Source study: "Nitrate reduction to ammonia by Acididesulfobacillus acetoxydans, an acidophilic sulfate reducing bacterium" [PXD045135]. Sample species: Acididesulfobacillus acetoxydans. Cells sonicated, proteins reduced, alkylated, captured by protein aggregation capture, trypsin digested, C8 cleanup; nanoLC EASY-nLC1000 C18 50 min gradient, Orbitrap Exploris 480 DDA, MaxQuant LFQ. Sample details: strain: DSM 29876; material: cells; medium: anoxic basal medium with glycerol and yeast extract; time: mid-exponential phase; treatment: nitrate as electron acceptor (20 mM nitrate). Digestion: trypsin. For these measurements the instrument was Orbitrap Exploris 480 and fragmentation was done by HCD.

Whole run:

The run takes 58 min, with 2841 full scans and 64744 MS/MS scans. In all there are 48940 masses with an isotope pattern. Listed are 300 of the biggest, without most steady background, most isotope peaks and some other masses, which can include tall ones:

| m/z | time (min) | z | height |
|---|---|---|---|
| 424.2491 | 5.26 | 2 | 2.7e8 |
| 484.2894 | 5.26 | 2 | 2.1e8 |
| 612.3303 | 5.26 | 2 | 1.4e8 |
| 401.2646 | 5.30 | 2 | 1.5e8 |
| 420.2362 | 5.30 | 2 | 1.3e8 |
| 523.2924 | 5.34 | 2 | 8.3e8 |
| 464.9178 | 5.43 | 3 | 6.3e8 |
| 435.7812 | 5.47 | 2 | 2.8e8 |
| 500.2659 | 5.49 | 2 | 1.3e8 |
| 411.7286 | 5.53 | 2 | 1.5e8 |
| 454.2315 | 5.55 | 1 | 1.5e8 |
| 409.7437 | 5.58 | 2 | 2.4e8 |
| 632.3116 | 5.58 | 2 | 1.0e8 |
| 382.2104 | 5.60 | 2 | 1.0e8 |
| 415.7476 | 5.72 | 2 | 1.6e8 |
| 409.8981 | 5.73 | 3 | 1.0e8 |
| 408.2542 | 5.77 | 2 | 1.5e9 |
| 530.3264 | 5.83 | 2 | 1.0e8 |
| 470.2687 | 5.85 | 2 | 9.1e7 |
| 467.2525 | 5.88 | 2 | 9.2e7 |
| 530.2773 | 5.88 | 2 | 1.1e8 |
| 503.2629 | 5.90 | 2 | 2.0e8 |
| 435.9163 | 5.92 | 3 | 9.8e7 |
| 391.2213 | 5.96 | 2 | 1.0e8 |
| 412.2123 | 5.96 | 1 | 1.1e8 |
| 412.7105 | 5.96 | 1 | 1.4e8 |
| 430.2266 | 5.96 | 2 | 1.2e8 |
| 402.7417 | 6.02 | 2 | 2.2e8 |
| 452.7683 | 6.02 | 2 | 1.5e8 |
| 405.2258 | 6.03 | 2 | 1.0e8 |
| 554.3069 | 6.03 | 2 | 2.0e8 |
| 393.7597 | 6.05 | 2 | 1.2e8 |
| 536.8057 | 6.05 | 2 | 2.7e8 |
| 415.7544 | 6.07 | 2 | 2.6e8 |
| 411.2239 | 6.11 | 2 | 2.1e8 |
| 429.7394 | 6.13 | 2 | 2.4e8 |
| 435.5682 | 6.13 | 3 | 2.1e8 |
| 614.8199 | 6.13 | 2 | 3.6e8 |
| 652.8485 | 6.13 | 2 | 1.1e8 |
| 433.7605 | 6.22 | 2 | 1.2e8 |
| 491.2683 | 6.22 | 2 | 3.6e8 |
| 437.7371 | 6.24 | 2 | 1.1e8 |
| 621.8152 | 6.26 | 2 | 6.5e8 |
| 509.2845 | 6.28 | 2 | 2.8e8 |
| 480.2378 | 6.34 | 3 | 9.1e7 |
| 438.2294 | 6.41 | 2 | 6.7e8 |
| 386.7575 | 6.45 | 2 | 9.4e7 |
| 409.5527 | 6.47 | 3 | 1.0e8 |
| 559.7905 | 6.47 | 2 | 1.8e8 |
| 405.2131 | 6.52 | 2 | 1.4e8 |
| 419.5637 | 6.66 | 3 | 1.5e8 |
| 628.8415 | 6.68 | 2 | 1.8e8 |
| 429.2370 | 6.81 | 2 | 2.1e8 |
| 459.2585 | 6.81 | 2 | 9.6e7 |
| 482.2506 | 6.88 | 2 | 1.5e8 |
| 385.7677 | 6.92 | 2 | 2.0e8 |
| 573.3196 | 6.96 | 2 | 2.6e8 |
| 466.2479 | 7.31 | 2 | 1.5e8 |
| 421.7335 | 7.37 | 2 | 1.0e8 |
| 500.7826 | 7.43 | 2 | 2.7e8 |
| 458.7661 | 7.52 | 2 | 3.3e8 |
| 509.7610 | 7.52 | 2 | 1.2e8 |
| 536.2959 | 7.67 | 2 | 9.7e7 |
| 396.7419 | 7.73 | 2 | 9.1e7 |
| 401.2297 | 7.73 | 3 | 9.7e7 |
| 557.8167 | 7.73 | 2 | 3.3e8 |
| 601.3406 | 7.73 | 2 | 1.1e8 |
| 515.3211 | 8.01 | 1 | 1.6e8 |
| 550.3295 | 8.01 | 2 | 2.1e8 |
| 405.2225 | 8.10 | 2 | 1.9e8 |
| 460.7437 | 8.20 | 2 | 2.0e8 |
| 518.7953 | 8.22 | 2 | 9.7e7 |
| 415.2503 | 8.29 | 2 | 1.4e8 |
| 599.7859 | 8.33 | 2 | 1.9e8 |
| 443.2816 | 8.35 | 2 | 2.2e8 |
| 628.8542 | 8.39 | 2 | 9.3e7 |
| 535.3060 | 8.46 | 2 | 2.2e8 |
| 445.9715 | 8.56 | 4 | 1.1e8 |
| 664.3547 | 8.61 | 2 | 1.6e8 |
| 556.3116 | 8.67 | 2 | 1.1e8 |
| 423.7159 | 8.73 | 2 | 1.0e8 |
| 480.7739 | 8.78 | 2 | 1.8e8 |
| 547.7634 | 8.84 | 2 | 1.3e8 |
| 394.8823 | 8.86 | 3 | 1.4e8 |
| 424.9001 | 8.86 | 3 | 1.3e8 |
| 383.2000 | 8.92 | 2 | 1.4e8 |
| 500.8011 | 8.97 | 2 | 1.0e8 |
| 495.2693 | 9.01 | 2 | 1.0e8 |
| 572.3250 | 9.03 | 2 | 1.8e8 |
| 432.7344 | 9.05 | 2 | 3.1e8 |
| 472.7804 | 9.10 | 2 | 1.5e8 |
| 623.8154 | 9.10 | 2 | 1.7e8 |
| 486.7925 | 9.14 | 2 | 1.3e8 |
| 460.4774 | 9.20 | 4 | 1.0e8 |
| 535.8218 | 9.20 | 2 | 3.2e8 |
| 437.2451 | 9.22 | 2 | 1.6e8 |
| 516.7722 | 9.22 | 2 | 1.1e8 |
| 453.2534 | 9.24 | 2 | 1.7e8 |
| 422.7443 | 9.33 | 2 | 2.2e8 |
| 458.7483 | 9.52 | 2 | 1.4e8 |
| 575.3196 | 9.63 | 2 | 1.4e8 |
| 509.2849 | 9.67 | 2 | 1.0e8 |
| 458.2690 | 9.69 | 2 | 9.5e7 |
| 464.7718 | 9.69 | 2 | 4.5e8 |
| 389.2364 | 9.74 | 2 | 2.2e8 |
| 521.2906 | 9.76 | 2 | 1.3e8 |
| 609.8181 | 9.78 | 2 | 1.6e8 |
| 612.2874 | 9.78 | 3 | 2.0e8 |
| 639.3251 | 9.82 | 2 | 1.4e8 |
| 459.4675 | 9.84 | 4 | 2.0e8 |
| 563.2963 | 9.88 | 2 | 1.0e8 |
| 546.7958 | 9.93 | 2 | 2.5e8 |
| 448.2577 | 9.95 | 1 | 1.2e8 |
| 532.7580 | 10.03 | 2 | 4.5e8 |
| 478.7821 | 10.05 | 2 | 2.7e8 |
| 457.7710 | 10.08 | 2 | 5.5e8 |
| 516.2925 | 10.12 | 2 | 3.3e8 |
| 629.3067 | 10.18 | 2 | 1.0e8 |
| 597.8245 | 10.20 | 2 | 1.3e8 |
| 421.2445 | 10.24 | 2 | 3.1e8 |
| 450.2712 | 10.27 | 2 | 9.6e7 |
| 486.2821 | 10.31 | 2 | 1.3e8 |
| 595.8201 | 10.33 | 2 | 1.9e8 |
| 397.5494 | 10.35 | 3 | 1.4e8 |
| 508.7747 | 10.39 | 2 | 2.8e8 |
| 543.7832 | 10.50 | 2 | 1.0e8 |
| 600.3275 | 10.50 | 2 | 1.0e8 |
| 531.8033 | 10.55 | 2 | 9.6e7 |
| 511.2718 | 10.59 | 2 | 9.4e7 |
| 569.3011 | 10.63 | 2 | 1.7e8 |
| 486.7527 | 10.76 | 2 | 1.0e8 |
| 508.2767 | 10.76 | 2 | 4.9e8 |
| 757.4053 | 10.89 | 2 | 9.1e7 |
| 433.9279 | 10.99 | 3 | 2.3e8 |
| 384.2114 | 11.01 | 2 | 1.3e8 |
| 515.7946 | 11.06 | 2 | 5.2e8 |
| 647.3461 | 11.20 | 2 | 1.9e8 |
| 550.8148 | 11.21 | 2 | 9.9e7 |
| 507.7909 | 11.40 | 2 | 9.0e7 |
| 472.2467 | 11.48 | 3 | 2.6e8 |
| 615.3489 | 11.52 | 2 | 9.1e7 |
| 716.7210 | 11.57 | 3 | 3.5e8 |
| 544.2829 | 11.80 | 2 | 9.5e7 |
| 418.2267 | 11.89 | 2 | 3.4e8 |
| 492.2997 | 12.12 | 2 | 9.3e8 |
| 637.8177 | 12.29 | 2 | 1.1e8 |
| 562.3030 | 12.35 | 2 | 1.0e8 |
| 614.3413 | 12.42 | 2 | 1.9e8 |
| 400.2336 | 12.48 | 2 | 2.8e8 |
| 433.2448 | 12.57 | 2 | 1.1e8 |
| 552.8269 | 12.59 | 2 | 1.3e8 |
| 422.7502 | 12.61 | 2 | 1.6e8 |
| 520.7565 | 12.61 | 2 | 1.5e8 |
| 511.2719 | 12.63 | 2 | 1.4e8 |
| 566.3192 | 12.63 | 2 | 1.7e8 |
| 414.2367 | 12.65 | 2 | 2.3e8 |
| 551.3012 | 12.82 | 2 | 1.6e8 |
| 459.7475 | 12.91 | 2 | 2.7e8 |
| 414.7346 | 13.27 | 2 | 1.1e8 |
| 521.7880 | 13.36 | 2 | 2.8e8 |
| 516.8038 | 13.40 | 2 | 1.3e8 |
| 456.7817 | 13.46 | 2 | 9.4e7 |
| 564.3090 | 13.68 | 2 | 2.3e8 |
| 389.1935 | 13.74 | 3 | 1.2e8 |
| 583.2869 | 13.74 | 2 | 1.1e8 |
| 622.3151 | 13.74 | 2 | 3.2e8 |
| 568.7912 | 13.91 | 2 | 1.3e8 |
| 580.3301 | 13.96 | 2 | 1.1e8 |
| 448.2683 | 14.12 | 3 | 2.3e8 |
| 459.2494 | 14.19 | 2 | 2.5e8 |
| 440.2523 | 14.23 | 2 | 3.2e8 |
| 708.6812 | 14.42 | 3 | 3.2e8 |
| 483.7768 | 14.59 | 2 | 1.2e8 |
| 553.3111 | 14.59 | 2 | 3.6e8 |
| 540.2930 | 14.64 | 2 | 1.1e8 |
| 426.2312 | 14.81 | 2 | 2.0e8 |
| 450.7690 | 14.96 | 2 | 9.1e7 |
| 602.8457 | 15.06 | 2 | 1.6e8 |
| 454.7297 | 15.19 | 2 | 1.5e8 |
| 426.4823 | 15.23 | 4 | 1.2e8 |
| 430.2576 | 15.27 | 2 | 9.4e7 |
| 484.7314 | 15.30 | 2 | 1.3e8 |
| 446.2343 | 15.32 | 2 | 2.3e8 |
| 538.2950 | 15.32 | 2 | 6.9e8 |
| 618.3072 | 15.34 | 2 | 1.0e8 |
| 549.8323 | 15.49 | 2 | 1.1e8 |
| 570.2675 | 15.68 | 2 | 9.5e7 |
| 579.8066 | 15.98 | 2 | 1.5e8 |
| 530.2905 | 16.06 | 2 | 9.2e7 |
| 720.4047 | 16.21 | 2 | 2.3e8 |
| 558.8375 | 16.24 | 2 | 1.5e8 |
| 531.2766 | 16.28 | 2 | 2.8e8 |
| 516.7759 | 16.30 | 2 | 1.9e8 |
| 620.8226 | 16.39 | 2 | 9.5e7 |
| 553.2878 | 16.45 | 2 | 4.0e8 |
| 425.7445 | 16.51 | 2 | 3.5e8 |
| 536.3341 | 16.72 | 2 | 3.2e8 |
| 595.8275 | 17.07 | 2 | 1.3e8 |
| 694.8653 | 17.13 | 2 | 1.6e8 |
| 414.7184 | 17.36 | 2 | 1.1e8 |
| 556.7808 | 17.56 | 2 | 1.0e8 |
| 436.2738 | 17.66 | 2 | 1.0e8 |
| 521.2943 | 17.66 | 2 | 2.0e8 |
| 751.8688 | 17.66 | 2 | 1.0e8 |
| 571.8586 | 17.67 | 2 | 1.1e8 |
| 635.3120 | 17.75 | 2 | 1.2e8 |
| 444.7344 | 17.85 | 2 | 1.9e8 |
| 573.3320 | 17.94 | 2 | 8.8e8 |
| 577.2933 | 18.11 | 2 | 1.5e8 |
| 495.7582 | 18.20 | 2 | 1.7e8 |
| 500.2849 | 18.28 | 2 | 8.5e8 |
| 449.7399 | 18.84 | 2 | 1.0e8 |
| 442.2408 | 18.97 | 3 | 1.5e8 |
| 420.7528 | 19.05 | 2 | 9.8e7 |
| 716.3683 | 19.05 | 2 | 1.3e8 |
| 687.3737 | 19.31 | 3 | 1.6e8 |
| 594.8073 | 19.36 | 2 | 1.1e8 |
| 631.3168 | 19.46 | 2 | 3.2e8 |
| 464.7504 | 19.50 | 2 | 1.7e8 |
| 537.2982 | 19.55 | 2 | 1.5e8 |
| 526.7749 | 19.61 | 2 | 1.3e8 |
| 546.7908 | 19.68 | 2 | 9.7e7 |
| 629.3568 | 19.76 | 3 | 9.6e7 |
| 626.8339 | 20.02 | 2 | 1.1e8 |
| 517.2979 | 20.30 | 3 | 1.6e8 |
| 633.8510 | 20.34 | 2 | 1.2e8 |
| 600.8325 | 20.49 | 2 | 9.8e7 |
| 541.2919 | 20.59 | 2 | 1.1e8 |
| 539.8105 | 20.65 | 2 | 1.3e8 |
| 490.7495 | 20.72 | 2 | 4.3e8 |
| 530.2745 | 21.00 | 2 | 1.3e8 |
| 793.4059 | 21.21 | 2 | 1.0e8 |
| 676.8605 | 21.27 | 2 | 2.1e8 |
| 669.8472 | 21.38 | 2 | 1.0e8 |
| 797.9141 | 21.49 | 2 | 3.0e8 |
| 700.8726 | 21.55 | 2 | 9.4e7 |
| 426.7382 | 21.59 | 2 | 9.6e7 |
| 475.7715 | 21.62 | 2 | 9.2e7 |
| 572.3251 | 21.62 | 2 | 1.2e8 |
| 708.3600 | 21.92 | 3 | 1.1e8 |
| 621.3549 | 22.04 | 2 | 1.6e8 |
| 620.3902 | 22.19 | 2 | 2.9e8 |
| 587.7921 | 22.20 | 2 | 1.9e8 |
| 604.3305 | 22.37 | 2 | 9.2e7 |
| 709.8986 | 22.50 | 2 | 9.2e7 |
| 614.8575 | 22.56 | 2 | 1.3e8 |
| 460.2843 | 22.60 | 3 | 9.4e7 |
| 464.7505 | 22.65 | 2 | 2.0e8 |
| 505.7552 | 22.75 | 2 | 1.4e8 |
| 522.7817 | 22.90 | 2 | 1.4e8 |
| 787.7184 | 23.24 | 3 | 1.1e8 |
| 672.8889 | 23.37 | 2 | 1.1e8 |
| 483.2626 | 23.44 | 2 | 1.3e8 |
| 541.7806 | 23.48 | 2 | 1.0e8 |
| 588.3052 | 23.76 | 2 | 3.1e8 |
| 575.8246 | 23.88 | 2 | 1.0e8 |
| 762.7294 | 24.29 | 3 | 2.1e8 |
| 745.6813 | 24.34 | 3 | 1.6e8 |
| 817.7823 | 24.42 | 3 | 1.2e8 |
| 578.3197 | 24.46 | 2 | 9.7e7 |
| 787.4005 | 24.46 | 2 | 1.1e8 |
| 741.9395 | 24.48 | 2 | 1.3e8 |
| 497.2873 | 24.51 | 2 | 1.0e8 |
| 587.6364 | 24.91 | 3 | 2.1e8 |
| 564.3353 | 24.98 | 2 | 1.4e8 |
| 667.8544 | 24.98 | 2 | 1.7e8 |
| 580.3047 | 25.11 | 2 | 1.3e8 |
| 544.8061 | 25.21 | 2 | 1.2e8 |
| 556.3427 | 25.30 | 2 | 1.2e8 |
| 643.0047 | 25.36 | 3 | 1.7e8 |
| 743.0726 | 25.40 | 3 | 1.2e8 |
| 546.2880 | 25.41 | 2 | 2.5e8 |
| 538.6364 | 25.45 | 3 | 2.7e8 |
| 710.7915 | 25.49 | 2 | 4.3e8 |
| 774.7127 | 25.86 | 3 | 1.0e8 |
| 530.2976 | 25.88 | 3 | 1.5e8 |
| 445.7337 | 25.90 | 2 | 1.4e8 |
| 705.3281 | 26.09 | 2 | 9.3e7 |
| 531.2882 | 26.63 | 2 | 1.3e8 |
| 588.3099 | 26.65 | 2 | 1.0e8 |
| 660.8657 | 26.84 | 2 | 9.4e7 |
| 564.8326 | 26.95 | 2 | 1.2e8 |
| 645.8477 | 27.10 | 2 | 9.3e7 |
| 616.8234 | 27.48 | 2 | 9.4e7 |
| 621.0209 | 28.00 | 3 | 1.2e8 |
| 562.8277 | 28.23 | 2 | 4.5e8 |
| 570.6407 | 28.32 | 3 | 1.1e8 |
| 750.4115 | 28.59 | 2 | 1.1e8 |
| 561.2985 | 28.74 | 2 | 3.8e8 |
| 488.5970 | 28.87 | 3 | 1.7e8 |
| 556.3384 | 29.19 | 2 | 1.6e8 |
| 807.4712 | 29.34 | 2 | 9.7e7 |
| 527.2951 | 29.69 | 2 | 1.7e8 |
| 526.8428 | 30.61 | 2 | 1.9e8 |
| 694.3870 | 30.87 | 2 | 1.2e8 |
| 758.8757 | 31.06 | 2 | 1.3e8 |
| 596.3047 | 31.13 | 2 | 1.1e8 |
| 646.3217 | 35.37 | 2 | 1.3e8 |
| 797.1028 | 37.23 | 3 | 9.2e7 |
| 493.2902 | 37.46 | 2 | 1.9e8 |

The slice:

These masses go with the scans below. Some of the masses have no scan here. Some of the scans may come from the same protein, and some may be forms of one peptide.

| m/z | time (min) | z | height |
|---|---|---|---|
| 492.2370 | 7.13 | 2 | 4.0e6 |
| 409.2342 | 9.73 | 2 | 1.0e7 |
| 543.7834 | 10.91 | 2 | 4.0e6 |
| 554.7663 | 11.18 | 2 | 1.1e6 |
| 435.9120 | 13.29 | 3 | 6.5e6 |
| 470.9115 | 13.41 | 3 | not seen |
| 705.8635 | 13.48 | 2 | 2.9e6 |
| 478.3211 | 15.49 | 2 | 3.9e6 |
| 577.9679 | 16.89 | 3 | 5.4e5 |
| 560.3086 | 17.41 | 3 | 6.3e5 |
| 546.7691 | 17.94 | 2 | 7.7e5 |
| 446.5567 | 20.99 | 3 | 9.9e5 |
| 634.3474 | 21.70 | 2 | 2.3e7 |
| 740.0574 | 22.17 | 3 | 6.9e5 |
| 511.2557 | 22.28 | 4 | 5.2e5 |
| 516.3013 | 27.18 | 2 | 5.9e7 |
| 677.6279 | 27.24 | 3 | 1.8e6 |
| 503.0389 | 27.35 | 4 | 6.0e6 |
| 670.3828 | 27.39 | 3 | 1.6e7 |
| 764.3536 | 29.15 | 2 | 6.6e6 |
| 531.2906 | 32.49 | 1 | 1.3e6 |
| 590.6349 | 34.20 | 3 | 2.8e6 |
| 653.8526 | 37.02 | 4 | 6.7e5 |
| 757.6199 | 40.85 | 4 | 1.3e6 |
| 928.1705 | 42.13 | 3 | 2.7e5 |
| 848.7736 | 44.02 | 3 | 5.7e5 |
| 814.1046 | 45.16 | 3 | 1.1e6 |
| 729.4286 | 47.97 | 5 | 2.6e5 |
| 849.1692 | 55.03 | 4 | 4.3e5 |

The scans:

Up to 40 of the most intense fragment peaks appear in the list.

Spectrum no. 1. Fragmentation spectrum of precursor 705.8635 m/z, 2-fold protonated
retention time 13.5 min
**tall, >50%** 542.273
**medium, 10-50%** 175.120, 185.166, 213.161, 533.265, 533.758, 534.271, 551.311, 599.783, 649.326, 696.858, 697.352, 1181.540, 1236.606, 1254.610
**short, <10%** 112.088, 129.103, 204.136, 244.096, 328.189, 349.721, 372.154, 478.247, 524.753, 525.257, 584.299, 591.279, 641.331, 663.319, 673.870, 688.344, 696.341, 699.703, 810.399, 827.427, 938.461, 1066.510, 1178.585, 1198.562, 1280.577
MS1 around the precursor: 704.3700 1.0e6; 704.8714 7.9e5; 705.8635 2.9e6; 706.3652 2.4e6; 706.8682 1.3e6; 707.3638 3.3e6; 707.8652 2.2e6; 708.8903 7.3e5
Plausible peptides:
- IVDQQFEYGRR	almost certain
Interpreted peaks:
  542.27 y8 2+
  1181.54 y9-NH3
  697.35 parent-NH3 2+
  185.17 a2
  175.12 y1
  696.86 parent-H2O 2+
  533.76 y8-NH3 2+
  599.78 y9 2+
  534.27 y4-NH3
  213.16 b2
  649.33 y10 2+
  551.31 y4
  533.27 y8-H2O 2+
  1236.61 b10
  810.40 y6-NH3
  938.46 y7-NH3
  112.09 Imm-R-NH3
  1066.51 y8-NH3
  827.43 y6
  663.32 y5-NH3
  328.19 b3
  1198.56 y9
  244.10 DQ internal
  478.25 y7 2+
  1280.58 y10-NH3
  372.15 DQQ internal
  584.30 b5
  591.28 y9-NH3 2+

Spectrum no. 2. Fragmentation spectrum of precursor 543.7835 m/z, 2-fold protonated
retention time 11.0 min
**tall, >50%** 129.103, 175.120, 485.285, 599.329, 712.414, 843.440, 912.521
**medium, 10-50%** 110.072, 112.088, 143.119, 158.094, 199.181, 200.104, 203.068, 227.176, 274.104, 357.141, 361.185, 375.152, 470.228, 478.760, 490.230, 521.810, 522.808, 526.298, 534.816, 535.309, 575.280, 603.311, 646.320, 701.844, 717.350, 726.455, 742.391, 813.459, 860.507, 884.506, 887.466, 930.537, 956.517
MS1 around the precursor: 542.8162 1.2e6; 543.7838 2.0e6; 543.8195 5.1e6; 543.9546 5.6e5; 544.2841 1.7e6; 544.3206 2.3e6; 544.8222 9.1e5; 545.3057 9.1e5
Plausible peptides:
- SDATLNPGGVR	almost certain
Interpreted peaks:
  485.29 y5
  175.12 y1
  599.33 y6
  712.41 y7
  813.46 y8
  884.51 y9
  203.07 b2
  357.14 b4-H2O
  274.10 b3
  112.09 Imm-R-NH3
  375.15 b4
  470.23 b5-H2O
  158.09 y1-NH3

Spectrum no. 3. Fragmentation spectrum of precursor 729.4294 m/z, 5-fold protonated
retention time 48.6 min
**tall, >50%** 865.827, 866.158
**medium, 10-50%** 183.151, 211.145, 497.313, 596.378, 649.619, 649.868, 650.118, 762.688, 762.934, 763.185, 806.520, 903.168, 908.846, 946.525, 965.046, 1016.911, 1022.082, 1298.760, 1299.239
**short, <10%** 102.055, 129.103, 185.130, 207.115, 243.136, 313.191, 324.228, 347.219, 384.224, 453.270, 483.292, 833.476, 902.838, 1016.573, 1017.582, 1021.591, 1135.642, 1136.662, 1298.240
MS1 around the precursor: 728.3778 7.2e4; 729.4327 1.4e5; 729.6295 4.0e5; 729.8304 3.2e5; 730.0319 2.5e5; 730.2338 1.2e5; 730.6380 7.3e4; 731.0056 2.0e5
Plausible peptides:
- IAAAGLVPIIEPEVDILSADKAESERLLKAEILR	highly likely
Interpreted peaks:
  866.16 y23 3+ iso1
  865.83 y23 3+
  1016.91 y27 3+ iso1
  596.38 b7
  965.05 y17 2+
  946.53 y25 3+
  806.52 b9
  497.31 b6
  908.85 y24 3+
  1021.59 y18 2+
  1135.64 y20 2+
  833.48 y22 3+
  1298.24 y23 2+
  384.22 b5
  1016.57 y27 3+
  185.13 b2
  102.06 Imm-E
  313.19 AAGL internal

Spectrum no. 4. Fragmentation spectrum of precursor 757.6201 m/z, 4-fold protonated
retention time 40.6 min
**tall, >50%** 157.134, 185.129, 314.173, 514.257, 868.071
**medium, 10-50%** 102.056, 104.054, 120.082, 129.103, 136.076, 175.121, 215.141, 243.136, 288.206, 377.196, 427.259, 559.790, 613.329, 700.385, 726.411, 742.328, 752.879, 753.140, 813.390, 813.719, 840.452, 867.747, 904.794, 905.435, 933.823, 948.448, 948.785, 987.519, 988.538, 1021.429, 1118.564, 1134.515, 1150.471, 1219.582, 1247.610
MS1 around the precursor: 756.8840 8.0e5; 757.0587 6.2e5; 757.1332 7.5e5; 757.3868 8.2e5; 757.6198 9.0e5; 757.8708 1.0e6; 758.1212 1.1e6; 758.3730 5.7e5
Plausible peptides:
- ALELYGIPRDSYSGEEEMFNLVHAMR	almost certain
Interpreted peaks:
  157.13 a2
  185.13 b2
  314.17 b3
  514.26 y4
  813.72 y21 3+ iso1
  987.52 y8
  840.45 y7
  613.33 y5
  136.08 Imm-Y
  948.79 y24 3+ iso1
  867.75 y22 3+
  813.39 y21 3+
  120.08 Imm-F
  102.06 Imm-E
  377.20 y3
  1118.56 y9
  243.14 LE internal
  752.88 b14-H2O 2+
  559.79 y9 2+
  215.14 LE-CO internal
  726.41 y6
  905.44 y23 3+
  1134.52 y19 2+
  104.05 Imm-M
  1219.58 y21 2+
  427.26 b4
  948.45 y24 3+
  1247.61 y10
  175.12 y1

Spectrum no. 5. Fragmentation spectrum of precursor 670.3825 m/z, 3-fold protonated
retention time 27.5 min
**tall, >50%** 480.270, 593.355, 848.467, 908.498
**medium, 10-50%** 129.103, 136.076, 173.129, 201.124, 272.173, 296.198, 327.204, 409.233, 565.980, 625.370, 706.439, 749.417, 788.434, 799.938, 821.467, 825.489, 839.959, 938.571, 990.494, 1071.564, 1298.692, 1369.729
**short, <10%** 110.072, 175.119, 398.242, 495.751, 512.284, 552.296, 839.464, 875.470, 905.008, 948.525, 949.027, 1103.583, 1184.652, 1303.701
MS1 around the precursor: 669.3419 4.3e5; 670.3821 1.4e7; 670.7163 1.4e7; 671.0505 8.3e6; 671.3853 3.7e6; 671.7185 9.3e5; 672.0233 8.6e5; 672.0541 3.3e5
Plausible peptides:
- LSIPTKANLYSDLIAHPR	almost certain
Interpreted peaks:
  848.47 y15 2+
  480.27 y4
  908.50 y8
  593.36 y5
  136.08 Imm-Y
  272.17 y2
  201.12 b2
  1071.56 y9
  409.23 y3
  296.20 b3-H2O
  706.44 y6
  625.37 PTKANL internal
  821.47 y7
  565.98 y15 3+
  173.13 a2
  938.57 b9
  327.20 PTK internal
  839.96 y15-NH3 2+
  1369.73 y12
  749.42 y13 2+
  1298.69 y11
  825.49 b8
  799.94 y14 2+
  1303.70 b12
  905.01 y16 2+
  110.07 Imm-H
  949.03 y17 2+ iso1
  512.28 PTKAN internal
  839.46 y15-H2O 2+
  1184.65 y10
  398.24 PTKA internal
  948.53 y17 2+
  175.12 y1

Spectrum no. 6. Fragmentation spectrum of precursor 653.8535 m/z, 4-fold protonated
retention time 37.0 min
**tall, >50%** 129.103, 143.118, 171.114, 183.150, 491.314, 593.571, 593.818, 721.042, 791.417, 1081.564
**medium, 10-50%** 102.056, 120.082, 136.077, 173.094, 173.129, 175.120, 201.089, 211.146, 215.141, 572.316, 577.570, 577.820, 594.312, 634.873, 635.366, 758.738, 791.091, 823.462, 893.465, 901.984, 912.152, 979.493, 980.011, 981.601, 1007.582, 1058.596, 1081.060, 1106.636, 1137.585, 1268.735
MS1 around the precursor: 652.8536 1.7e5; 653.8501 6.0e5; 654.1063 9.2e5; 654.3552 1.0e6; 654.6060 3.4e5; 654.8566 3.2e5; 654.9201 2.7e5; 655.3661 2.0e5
Plausible peptides:
- GLAPLSDGVQM(ox)MKPIADLDDLLKR	about even
- GLAPLSDGVQMM(ox)KPIADLDDLLKR	about even
Interpreted peaks (first sequence):
  171.11 b2
  593.57 y21 4+
  593.82 y21 4+ iso1
  143.12 a2
  721.04 y19 3+
  1081.56 y19 2+ iso1
  1268.74 y11
  791.09 y21 3+
  577.82 y10-NH3 2+
  1081.06 y19 2+
  1058.60 y9
  634.87 y11 2+
  175.12 y1
  893.47 y15-NH3 2+
  901.98 y15 2+
  758.74 y20 3+

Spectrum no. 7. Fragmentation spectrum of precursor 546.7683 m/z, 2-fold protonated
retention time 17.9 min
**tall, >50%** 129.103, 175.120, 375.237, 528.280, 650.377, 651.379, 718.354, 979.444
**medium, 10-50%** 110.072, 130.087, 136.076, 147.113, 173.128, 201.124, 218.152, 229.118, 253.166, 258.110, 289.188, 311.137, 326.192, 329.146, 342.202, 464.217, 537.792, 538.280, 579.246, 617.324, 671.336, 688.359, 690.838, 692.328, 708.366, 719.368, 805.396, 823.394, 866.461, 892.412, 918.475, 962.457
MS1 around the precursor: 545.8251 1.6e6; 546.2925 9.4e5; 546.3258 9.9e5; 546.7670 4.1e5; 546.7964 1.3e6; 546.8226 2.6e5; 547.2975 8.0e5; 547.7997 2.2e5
Plausible peptides:
- ISAELDMEGK	almost certain
Interpreted peaks:
  129.10 y1-H2O
  979.44 y9
  892.41 y8
  201.12 b2
  173.13 a2
  147.11 y1
  692.33 y6
  579.25 y5
  464.22 y4
  130.09 y1-NH3

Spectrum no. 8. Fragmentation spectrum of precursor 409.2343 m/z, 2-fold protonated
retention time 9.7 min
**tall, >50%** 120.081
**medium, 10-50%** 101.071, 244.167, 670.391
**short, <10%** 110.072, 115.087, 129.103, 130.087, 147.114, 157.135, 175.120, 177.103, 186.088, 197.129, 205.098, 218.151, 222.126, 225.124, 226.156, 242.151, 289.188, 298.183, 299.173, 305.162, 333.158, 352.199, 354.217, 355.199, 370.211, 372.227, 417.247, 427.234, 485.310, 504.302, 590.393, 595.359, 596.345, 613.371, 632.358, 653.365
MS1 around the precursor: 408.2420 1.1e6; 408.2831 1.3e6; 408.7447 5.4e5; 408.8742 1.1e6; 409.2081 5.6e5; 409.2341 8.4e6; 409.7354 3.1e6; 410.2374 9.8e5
Plausible peptides:
- FGQIQPK	almost certain
Interpreted peaks:
  120.08 Imm-F
  670.39 y6
  244.17 y2
  101.07 Imm-Q
  613.37 y5
  485.31 y4
  205.10 b2
  653.37 y6-NH3
  129.10 y1-H2O
  177.10 a2
  355.20 y3-NH3
  186.09 GQ internal
  596.35 y5-NH3
  333.16 b3
  147.11 y1
  299.17 GQI internal
  242.15 QI internal
  354.22 y3-H2O
  372.23 y3
  226.16 y2-H2O
  427.23 GQIQ internal
  130.09 y1-NH3
  370.21 QIQ internal
  305.16 a3

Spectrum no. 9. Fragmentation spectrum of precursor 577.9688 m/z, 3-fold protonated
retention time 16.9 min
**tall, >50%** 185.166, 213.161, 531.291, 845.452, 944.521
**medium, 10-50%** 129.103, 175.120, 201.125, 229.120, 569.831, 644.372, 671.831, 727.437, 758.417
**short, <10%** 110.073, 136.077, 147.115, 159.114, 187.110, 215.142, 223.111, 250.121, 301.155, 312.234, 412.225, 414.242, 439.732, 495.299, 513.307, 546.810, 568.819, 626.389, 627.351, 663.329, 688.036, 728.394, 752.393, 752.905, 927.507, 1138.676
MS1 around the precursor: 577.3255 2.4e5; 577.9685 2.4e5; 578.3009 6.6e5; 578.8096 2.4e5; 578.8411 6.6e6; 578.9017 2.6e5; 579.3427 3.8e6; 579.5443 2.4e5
Plausible peptides:
- VESYDPEGKPLLEQK	highly likely
Interpreted peaks:
  569.83 y10 2+
  201.13 a2
  129.10 y1-H2O
  229.12 b2
  727.44 y6
  752.39 y13 2+
  136.08 Imm-Y
  147.12 y1
  627.35 y11 2+
Looks chimeric with: VIVSNIPGTTR, charge 2, m/z 578.84; its peaks: y1 175.12, b2 213.16, b5 513.31, y5 531.29, b6 626.39, y6 644.37, y7 758.42, y8 845.45, y9 944.52

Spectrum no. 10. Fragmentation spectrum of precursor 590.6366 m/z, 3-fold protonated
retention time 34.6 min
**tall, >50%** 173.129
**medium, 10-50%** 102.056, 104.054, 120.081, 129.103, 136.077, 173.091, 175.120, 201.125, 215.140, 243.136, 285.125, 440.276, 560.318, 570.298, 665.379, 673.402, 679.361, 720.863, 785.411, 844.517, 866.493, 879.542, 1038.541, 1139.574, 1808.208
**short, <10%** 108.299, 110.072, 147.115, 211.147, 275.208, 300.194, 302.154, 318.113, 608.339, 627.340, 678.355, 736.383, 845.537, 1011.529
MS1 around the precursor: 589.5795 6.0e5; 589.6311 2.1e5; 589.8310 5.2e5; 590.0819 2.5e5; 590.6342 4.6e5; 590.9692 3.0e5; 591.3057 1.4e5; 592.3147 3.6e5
Plausible peptides:
- SIEGMLTGDYLWEKK	almost certain
Interpreted peaks:
  173.13 a2
  1139.57 y9
  201.13 b2
  129.10 y1-H2O
  1038.54 y8
  104.05 Imm-M
  102.06 Imm-E
  215.14 LT internal
  136.08 Imm-Y
  866.49 y6
  570.30 y9 2+
  720.86 y12 2+
  243.14 IE internal
  147.12 y1
  318.11 EGM internal
  302.15 GML internal
  275.21 y2

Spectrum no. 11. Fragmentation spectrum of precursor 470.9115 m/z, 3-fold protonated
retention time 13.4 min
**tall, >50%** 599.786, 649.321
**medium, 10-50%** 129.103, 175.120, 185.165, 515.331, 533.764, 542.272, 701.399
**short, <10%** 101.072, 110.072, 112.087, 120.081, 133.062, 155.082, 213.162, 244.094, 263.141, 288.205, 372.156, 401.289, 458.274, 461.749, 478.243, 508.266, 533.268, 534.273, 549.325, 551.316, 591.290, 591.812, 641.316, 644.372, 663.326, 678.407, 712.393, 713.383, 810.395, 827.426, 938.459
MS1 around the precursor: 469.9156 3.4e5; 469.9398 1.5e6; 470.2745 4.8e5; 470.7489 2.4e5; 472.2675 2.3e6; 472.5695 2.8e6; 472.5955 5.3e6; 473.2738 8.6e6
Same neutral mass as scan 1, at another charge and at about the same time. Recurring here: that scan's b2, y1, y6, y7 2+, y8 2+, y9 2+ and y10 2+.
Plausible peptides:
- IVDQQFEYGRR	almost certain
Interpreted peaks:
  599.79 y9 2+
  649.32 y10 2+
  542.27 y8 2+
  185.17 a2
  175.12 y1
  533.76 y8-NH3 2+
  120.08 Imm-F
  533.27 y8-H2O 2+
  810.40 y6-NH3
  478.24 y7 2+
  213.16 b2
  244.09 DQ internal
  663.33 y5-NH3
  101.07 Imm-Q
  827.43 y6
  112.09 Imm-R-NH3
  938.46 y7-NH3

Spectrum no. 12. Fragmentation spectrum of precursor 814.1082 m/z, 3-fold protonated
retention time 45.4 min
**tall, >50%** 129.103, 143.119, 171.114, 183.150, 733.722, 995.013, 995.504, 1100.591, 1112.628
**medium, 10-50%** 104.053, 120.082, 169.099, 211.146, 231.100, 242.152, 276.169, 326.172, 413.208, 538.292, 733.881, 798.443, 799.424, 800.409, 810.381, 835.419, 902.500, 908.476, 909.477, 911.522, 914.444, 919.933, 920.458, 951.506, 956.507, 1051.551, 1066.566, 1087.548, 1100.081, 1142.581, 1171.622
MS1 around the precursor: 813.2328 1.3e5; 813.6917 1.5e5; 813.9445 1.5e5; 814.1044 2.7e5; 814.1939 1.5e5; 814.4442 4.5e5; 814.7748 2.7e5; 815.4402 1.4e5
Plausible peptides:
- GLAPLSDGVQMMKPIADLDDLLK	highly likely
Interpreted peaks:
  129.10 y1-H2O
  1112.63 y10
  171.11 b2
  143.12 a2
  733.72 y20 3+
  995.01 y18 2+
  1051.55 y19 2+
  1100.08 y20 2+
  104.05 Imm-M
  902.50 y8
  951.51 y17 2+
  242.15 b3
  413.21 PLSD internal

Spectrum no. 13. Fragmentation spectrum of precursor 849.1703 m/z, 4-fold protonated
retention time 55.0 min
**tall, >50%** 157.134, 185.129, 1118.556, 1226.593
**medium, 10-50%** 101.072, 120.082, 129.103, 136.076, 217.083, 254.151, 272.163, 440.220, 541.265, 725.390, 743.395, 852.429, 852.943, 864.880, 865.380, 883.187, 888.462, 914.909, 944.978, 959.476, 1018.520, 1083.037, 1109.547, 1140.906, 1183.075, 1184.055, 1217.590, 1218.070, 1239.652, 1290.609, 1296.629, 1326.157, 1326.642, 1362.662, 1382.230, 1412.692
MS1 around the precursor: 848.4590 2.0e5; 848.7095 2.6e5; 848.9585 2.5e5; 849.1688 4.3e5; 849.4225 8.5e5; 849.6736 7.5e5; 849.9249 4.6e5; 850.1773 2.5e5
Plausible peptides:
- ALSEGLTAAQSEAEFNAVLSDSIQKIYQASIT with a potassium ion in place of a proton (+37.956 Da) (unlocalised)	about even
Interpreted peaks:
  157.13 a2
  1118.56 y20 2+
  1226.59 y22 2+
  185.13 b2
  1018.52 y18 2+
  1083.04 y19 2+
  944.98 y17 2+
  1217.59 y22-H2O 2+
  272.16 b3
  725.39 b8-H2O
  743.40 b8
  254.15 b3-H2O
  1290.61 y23 2+
  852.43 y15 2+
  217.08 SE internal
  1183.08 y21 2+
  1109.55 y20-H2O 2+
  101.07 Imm-Q
  136.08 Imm-Y
  120.08 Imm-F
  1326.16 y24 2+
  440.22 b5-H2O
  1218.07 y22-NH3 2+

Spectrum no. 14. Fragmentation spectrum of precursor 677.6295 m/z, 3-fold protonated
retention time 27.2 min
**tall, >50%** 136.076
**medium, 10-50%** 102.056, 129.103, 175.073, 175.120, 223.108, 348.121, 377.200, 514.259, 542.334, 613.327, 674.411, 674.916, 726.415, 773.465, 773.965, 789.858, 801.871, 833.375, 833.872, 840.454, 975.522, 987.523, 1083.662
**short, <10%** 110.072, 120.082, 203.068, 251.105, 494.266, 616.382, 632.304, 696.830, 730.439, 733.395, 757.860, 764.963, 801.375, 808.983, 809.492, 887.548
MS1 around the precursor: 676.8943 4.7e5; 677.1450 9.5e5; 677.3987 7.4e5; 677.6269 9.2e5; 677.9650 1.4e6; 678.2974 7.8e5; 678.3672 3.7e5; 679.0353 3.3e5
Relative to scan 4, this peptide measures about 996.58 Da lighter. Shared peaks include that scan's y1, y3, y4, y5, y6, y7 and y8.
Plausible peptides:
- DSYSGEEEM(ox)FNLVHAMR	almost certain
Interpreted peaks:
  136.08 Imm-Y
  514.26 y4
  613.33 y5
  833.87 y14 2+ iso1
  833.38 y14 2+
  789.86 y13 2+
  377.20 y3
  987.52 y8
  840.45 y7
  801.87 y14-CH4SO 2+ iso1
  348.12 b3-H2O
  175.07 a2
  223.11 SY-CO internal
  175.12 y1
  102.06 Imm-E
  726.42 y6
  801.38 y14-CH4SO 2+
  696.83 y11 2+
  203.07 b2
  494.27 y8 2+
  632.30 y10 2+
  251.11 SY internal
  110.07 Imm-H
  120.08 Imm-F
  757.86 y13-CH4SO 2+

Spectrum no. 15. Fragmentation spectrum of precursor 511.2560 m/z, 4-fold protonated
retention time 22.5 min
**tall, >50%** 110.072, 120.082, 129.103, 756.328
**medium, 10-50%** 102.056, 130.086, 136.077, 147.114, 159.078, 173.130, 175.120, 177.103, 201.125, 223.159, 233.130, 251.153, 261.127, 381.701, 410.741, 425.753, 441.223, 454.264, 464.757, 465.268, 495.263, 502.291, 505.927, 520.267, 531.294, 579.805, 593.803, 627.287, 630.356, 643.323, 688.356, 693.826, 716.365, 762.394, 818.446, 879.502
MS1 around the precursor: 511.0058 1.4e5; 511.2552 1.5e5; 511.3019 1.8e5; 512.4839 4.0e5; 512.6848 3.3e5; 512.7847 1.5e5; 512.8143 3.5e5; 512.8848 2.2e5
Plausible peptides:
- HLSANKPYQFVEGEYMK as its M+1 isotope	highly likely
Interpreted peaks:
  120.08 Imm-F
  129.10 y1-H2O
  756.33 y6
  110.07 Imm-H
  136.08 Imm-Y
  147.11 y1
  627.29 y5
  251.15 b2
  173.13 LS-CO internal
  102.06 Imm-E
  130.09 y1-NH3
  520.27 b9 2+
  223.16 a2
  593.80 b10 2+
  201.13 LS internal
  261.13 y2-NH3
  159.08 SA internal
  441.22 y3

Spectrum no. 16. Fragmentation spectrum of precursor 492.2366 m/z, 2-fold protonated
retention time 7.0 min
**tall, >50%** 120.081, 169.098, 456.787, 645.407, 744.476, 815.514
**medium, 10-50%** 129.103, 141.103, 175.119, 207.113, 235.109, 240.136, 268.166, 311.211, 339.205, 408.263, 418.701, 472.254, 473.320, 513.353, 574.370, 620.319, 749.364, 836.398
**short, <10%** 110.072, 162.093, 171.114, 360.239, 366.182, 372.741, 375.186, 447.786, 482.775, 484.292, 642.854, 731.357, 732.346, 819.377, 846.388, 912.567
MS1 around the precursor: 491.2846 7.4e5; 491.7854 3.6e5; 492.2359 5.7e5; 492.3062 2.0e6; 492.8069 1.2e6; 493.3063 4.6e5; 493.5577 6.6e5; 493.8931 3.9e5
Plausible peptides:
- FSEEMGKR	almost certain
Interpreted peaks:
  120.08 Imm-F
  836.40 y7
  749.36 y6
  175.12 y1
  620.32 y5
  207.11 a2
  418.70 y7 2+
  235.11 b2
  360.24 y3
  819.38 y7-NH3
  375.19 y6 2+
  366.18 y6-H2O 2+
  732.35 y6-NH3
  731.36 y6-H2O
Looks chimeric with: APAVATGIKR, charge 2, m/z 492.31; its peaks: b2 169.10, b3 240.14, b4 339.21, y4 473.32, y5 574.37, y6 645.41, y7 744.48, y8 815.51, y9 912.57

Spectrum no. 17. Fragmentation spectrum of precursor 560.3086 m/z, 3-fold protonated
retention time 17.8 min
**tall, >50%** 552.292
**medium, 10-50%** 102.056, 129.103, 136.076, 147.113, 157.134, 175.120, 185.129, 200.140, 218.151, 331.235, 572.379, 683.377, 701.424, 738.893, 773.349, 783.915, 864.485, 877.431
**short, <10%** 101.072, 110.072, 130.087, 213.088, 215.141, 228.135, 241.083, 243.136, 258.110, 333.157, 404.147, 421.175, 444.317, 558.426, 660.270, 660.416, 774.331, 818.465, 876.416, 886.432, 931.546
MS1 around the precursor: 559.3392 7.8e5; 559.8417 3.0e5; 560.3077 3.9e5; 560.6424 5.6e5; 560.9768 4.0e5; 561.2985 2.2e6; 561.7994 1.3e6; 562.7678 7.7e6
Plausible peptides:
- LAEPEAHLTEALKEK	highly likely
Interpreted peaks:
  683.38 y12 2+
  129.10 y1-H2O
  157.13 a2
  185.13 b2
  147.11 y1
  738.89 y13-H2O 2+
  102.06 Imm-E
  130.09 y1-NH3
  818.47 y7
  931.55 y8
  110.07 Imm-H
Looks chimeric with: QEYEQLIAK, charge 2, m/z 561.30; its peaks: y2 218.15, b2 258.11, y3 331.24, b3 421.18, y4 444.32, y5 572.38, y6 701.42, y7 864.49

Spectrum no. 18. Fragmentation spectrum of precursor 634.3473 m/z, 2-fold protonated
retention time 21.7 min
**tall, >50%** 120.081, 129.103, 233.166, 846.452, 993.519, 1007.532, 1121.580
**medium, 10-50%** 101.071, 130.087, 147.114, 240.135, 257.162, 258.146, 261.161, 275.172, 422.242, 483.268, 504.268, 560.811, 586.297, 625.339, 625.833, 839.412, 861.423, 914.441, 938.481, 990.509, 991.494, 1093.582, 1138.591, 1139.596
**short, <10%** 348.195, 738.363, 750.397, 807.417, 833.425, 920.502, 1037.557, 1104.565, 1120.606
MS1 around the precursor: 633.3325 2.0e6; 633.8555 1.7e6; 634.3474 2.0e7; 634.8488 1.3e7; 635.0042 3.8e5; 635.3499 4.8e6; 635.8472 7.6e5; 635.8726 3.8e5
Plausible peptides:
- FLSLRNDFQK	almost certain
Interpreted peaks:
  846.45 b7
  120.08 Imm-F
  233.17 a2
  1007.53 y8
  993.52 b8
  129.10 y1-H2O
  1121.58 b9
  147.11 y1
  625.83 parent-NH3 2+
  990.51 y8-NH3
  261.16 b2
  422.24 y3
  560.81 y9 2+
  130.09 y1-NH3
  258.15 y2-NH3
  101.07 Imm-Q
  1093.58 a9
  504.27 y8 2+
  625.34 parent-H2O 2+
  257.16 y2-H2O
  275.17 y2
  807.42 y6
  1120.61 y9
  348.20 b3
  1104.57 b9-NH3
  920.50 y7
Looks chimeric with: KTVVTGVEMFR, charge 2, m/z 633.85; its peaks: y6 738.36, y7 839.41, y8 938.48, y9 1037.56, y10 1138.59

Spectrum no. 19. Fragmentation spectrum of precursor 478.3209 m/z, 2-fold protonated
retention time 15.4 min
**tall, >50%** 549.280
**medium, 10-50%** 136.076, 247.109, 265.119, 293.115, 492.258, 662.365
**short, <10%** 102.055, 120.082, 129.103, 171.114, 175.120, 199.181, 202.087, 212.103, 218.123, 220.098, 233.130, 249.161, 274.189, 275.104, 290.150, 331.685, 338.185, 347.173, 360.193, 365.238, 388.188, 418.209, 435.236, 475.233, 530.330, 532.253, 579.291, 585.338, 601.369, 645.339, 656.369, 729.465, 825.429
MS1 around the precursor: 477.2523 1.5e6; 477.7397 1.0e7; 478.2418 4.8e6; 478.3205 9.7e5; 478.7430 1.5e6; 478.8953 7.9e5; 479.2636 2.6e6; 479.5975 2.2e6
Plausible peptides:
- LLKAEILR	highly likely
Interpreted peaks:
  175.12 y1
  729.47 y6
  601.37 y5
  365.24 y6 2+
  102.06 Imm-E
  199.18 a2
  530.33 y4
Looks chimeric with: EYLGGPYR, charge 2, m/z 477.74; its peaks: b2 293.12, y2 338.19, y3 435.24, y4 492.26, y5 549.28, y6 662.37, y7 825.43

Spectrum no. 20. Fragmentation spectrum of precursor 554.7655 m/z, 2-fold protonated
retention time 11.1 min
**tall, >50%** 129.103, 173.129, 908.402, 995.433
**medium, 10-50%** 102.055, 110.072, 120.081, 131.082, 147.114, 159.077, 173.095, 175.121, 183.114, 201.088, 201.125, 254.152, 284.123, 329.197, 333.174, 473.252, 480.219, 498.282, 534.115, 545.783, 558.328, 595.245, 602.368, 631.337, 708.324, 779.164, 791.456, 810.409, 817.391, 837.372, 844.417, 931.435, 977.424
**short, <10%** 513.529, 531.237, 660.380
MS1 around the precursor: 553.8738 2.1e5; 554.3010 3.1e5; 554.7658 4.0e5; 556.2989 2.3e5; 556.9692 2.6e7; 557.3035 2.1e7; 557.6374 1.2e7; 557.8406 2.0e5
Relative to scan 7, the neutral mass is about 15.99 Da heavier. The peaks in common include that scan's b2 and y1. Moved by the same mass: scan 7's y4 to 480.22, y5 to 595.25, y6 to 708.32, y8 to 908.40, y9 to 995.43.
Plausible peptides:
- ISAELDM(ox)EGK	almost certain
Interpreted peaks:
  129.10 y1-H2O
  995.43 y9
  908.40 y8
  173.13 a2
  708.32 y6
  201.13 b2
  837.37 y7
  595.25 y5
  147.11 y1
  254.15 b3-H2O
  183.11 b2-H2O
  102.06 Imm-E
  159.08 SA internal
  173.10 AE-CO internal
  480.22 y4
  977.42 y9-H2O
  333.17 y3
  131.08 SA-CO internal
  201.09 AE internal

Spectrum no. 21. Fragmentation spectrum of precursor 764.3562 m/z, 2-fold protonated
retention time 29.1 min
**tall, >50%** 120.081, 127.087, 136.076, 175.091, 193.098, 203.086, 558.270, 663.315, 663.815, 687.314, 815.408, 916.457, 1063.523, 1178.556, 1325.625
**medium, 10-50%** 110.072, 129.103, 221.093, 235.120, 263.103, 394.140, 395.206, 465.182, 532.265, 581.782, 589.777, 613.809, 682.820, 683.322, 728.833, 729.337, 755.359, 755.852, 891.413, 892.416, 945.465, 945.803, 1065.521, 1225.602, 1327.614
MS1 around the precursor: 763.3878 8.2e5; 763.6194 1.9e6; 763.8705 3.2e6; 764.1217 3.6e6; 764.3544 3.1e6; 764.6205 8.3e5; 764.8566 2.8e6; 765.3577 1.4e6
Plausible peptides:
- AMFDFTKEYGRY	almost certain
Interpreted peaks:
  916.46 y7
  175.09 a2
  663.82 y10 2+ iso1
  120.08 Imm-F
  203.09 b2
  663.32 y10 2+
  815.41 y6
  687.31 y5
  193.10 YG-CO internal
  136.08 Imm-Y
  1178.56 y9
  1063.52 y8
  1325.63 y10
  558.27 y4
  465.18 b4
  729.34 y11 2+ iso1
  532.27 y8 2+
  589.78 y9 2+
  395.21 y3
  728.83 y11 2+
  263.10 FD internal
  221.09 YG internal

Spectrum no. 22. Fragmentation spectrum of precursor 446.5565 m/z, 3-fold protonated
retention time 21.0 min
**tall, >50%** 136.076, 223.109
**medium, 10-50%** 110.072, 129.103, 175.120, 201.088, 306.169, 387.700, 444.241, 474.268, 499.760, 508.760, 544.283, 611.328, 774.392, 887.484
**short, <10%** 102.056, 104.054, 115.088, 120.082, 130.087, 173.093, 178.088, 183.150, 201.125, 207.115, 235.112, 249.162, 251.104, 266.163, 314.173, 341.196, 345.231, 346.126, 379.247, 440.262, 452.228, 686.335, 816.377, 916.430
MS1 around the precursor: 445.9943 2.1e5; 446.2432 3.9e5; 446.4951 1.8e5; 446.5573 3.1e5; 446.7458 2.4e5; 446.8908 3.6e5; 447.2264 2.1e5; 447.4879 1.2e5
Plausible peptides:
- SYAELYHEVAR	almost certain
Interpreted peaks:
  223.11 a2
  136.08 Imm-Y
  544.28 y9 2+
  611.33 y5
  774.39 y6
  306.17 y5 2+
  201.09 AE internal
  474.27 y4
  175.12 y1
  444.24 y7 2+
  387.70 y6 2+
  110.07 Imm-H
  887.48 y7
  508.76 y8 2+
  499.76 y8-H2O 2+
  251.10 b2
  314.17 AEL internal
  173.09 AE-CO internal
  102.06 Imm-E
  345.23 y3
Looks chimeric with: KHIPIYLTEDMVGHK, charge 4, m/z 445.99; its peaks: b2 266.16, y3 341.20, b3 379.25, y4 440.26, y6 686.34

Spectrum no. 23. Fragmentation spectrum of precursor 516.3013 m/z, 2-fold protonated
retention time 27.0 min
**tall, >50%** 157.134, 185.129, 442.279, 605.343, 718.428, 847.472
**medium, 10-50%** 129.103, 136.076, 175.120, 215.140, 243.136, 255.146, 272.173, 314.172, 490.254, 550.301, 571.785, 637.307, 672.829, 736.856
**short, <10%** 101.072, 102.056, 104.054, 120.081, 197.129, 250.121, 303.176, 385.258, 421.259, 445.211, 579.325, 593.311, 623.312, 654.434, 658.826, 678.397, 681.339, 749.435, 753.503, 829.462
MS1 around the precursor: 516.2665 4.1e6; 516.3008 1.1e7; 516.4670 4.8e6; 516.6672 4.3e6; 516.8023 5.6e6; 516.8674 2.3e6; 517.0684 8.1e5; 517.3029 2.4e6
Against scan 4, this peptide measures about 1995.86 Da lighter. Shared peaks include that scan's b2, b3 and y1.
Plausible peptides:
- ALELYGIPR	almost certain
Interpreted peaks:
  605.34 y5
  157.13 a2
  847.47 y7
  442.28 y4
  718.43 y6
  185.13 b2
  314.17 b3
  272.17 y2
  136.08 Imm-Y
  255.15 y2-NH3
  243.14 LE internal
  215.14 LE-CO internal
  175.12 y1
  102.06 Imm-E
  829.46 y7-H2O
  385.26 y3
  303.18 y5 2+
Looks chimeric with: PIRPDERDYMAQINEAKEFVR, charge 5, m/z 516.27; its peaks: y3 421.26, y4 550.30, b5 579.33, y5 678.40, y6 749.44

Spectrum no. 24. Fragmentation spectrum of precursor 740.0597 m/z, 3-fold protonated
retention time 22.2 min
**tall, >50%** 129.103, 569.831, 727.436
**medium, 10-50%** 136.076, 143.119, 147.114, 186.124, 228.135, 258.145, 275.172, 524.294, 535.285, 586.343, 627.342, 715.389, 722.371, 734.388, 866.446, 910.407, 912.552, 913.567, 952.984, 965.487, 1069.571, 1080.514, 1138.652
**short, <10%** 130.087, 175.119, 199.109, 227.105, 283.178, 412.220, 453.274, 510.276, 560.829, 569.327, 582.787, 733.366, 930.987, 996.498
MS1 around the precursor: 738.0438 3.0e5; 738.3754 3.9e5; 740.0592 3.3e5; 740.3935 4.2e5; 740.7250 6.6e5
Against scan 9, this peptide measures about 486.27 Da heavier. Recurring here: scan 9's y1, y6, y10 2+ and y11 2+. Shifted by that mass: that scan's b2 to 715.39 (b7 here).
Plausible peptides:
- GLGMKVESYDPEGKPLLEQK	almost certain
Interpreted peaks:
  569.83 y10 2+
  129.10 y1-H2O
  727.44 y6
  1080.51 b10
  912.55 y8
  186.12 GK internal
  734.39 parent-NH3 3+
  1138.65 y10
  143.12 a2
  147.11 y1
  866.45 y15 2+
  275.17 y2
  965.49 b9
  136.08 Imm-Y
  627.34 y11 2+
  228.14 b3
  715.39 b7
  258.15 y2-NH3
  586.34 b6
  412.22 PEGK internal
  227.11 PE internal
  199.11 PE-CO internal
  453.27 PLLE internal
  130.09 y1-NH3
  560.83 y10-H2O 2+
  283.18 GKP internal

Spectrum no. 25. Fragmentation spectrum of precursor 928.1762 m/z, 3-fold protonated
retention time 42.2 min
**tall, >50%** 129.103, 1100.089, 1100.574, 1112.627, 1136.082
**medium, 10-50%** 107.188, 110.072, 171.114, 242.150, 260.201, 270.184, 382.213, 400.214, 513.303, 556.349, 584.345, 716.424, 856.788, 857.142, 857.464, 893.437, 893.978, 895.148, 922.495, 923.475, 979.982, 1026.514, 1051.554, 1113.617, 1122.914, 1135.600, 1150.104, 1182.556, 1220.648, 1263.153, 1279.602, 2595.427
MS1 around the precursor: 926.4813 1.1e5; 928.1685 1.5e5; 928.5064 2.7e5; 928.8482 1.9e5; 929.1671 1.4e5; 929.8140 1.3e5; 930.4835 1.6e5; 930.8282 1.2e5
Compared with scan 12, this peptide measures about 342.20 Da heavier. Shared peaks include scan 12's y10, y19 2+ and y20 2+. Moved by the same mass: scan 12's b3 to 584.35 (b6 here).
Plausible peptides:
- VDKGLAPLSDGVQMMKPIADLDDLLK	highly likely
Interpreted peaks:
  1100.09 y20 2+
  129.10 y1-H2O
  1112.63 y10
  1135.60 y21 2+
  584.35 b6
  1220.65 y23 2+
  513.30 b5
  922.50 parent-NH3 3+
  556.35 a6
  1051.55 y19 2+
  893.98 y16 2+
  716.42 y6
  895.15 y25 3+
  171.11 GL internal
  400.21 b4
  242.15 GLA internal
  260.20 y2
  382.21 b4-H2O

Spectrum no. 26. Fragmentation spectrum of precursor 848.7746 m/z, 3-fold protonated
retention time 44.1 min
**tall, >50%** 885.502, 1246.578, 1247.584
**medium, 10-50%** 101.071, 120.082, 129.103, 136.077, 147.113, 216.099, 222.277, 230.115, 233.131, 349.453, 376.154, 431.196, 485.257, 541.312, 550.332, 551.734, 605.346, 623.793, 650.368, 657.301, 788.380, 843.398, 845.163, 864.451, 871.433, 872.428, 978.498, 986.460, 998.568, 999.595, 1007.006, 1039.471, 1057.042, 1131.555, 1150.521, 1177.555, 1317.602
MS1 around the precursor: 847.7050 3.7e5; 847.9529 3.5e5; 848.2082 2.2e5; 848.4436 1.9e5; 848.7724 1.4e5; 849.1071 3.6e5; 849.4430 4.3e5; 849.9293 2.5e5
Plausible peptides:
- RGFPLSLGGLTQAPYDTLGDYFR	highly likely
Interpreted peaks:
  1247.58 y10 iso1
  1246.58 y10
  885.50 b9
  623.79 y10 2+
  986.46 y8
  120.08 Imm-F
  541.31 b11-H2O 2+
  101.07 Imm-Q
  871.43 y7
  657.30 y5
  485.26 y3
  136.08 Imm-Y
  605.35 b12-H2O 2+
  230.12 TQ internal
  376.15 PYD internal

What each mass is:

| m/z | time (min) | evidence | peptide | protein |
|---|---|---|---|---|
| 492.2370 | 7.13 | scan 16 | FSEEMGKR | Uroporphyrinogen decarboxylase (A0A8S0WF84) |
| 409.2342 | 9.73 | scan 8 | FGQIQPK | Acetoacetate-CoA ligase/acetate-CoA ligase (A0A8S0WDS1) |
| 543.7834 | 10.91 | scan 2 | SDATLNPGGVR | Acetoacetate-CoA ligase/acetate-CoA ligase (A0A8S0WDS1) |
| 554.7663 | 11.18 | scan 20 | ISAELDM(ox)EGK | Uncharacterized protein (A0A8S0W948) |
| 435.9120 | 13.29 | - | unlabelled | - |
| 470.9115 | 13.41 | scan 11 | IVDQQFEYGRR | fructose-bisphosphate aldolase (A0A8S0WYF7) |
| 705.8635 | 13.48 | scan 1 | IVDQQFEYGRR | fructose-bisphosphate aldolase (A0A8S0WYF7) |
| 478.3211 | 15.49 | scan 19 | LLKAEILR | fructose-bisphosphate aldolase (A0A8S0WYF7) |
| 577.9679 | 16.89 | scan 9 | VESYDPEGKPLLEQK | Acetoacetate-CoA ligase/acetate-CoA ligase (A0A8S0WDS1) |
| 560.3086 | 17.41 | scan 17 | LAEPEAHLTEALKEK | Acetoacetate-CoA ligase/acetate-CoA ligase (A0A8S0WDS1) |
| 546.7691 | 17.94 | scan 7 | ISAELDMEGK | Uncharacterized protein (A0A8S0W948) |
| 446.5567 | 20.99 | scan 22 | SYAELYHEVAR | Acetoacetate-CoA ligase/acetate-CoA ligase (A0A8S0WDS1) |
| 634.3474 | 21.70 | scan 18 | FLSLRNDFQK | Uncharacterized protein (A0A8S0W948) |
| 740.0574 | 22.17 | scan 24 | GLGMKVESYDPEGKPLLEQK | Acetoacetate-CoA ligase/acetate-CoA ligase (A0A8S0WDS1) |
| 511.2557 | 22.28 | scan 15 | HLSANKPYQFVEGEYMK as its M+1 isotope | Uroporphyrinogen decarboxylase (A0A8S0WF84) |
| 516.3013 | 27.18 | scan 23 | ALELYGIPR | fructose-bisphosphate aldolase (A0A8S0WYF7) |
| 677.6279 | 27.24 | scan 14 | DSYSGEEEM(ox)FNLVHAMR | fructose-bisphosphate aldolase (A0A8S0WYF7) |
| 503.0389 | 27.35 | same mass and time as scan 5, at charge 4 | LSIPTKANLYSDLIAHPR | fructose-bisphosphate aldolase (A0A8S0WYF7) |
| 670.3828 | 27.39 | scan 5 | LSIPTKANLYSDLIAHPR | fructose-bisphosphate aldolase (A0A8S0WYF7) |
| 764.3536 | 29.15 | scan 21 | AMFDFTKEYGRY | Uroporphyrinogen decarboxylase (A0A8S0WF84) |
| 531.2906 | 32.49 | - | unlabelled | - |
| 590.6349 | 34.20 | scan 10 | SIEGMLTGDYLWEKK | fructose-bisphosphate aldolase (A0A8S0WYF7) |
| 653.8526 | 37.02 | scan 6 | GLAPLSDGVQM(ox)MKPIADLDDLLKR (site uncertain) | fructose-bisphosphate aldolase (A0A8S0WYF7) |
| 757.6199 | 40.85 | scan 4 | ALELYGIPRDSYSGEEEMFNLVHAMR | fructose-bisphosphate aldolase (A0A8S0WYF7) |
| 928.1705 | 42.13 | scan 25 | VDKGLAPLSDGVQMMKPIADLDDLLK | fructose-bisphosphate aldolase (A0A8S0WYF7) |
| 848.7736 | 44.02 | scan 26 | RGFPLSLGGLTQAPYDTLGDYFR | Uroporphyrinogen decarboxylase (A0A8S0WF84) |
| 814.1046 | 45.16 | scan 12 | GLAPLSDGVQMMKPIADLDDLLK | fructose-bisphosphate aldolase (A0A8S0WYF7) |
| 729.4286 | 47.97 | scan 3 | IAAAGLVPIIEPEVDILSADKAESERLLKAEILR | fructose-bisphosphate aldolase (A0A8S0WYF7) |
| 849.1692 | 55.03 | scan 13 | ALSEGLTAAQSEAEFNAVLSDSIQKIYQASIT, carrying a potassium ion in place of a proton (+37.956 Da) at an undetermined site (only a guess) | fructose-bisphosphate aldolase (A0A8S0WYF7), if the peptide is right |

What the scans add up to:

- Scans 1, 3, 4, 5, 6, 10, 11, 12, 14, 19, 23 and 25: 11 peptides of fructose-bisphosphate aldolase (DEACI_0562, A0A8S0WYF7). These scans cover residues 40-65, 92-106, 114-140, 166-210 and 225-242 of its 306 residues. Scan 13 may belong here too.
- Scans 2, 8, 9, 17, 22 and 24: 6 peptides of Acetoacetate-CoA ligase/acetate-CoA ligase (DEACI_0118, A0A8S0WDS1). These scans cover residues 116-126, 182-188, 527-546, 603-613 and 651-665 of its 735 residues.
- Scans 7, 18 and 20: 2 peptides of Uncharacterized protein (DEACI_2922, A0A8S0W948). These scans cover residues 35-44 and 55-64 of its 224 residues.
- Scans 15, 16, 21 and 26: 4 peptides of Uroporphyrinogen decarboxylase (DEACI_1425, A0A8S0WF84). These scans cover residues 98-114, 194-223 and 402-413 of its 413 residues.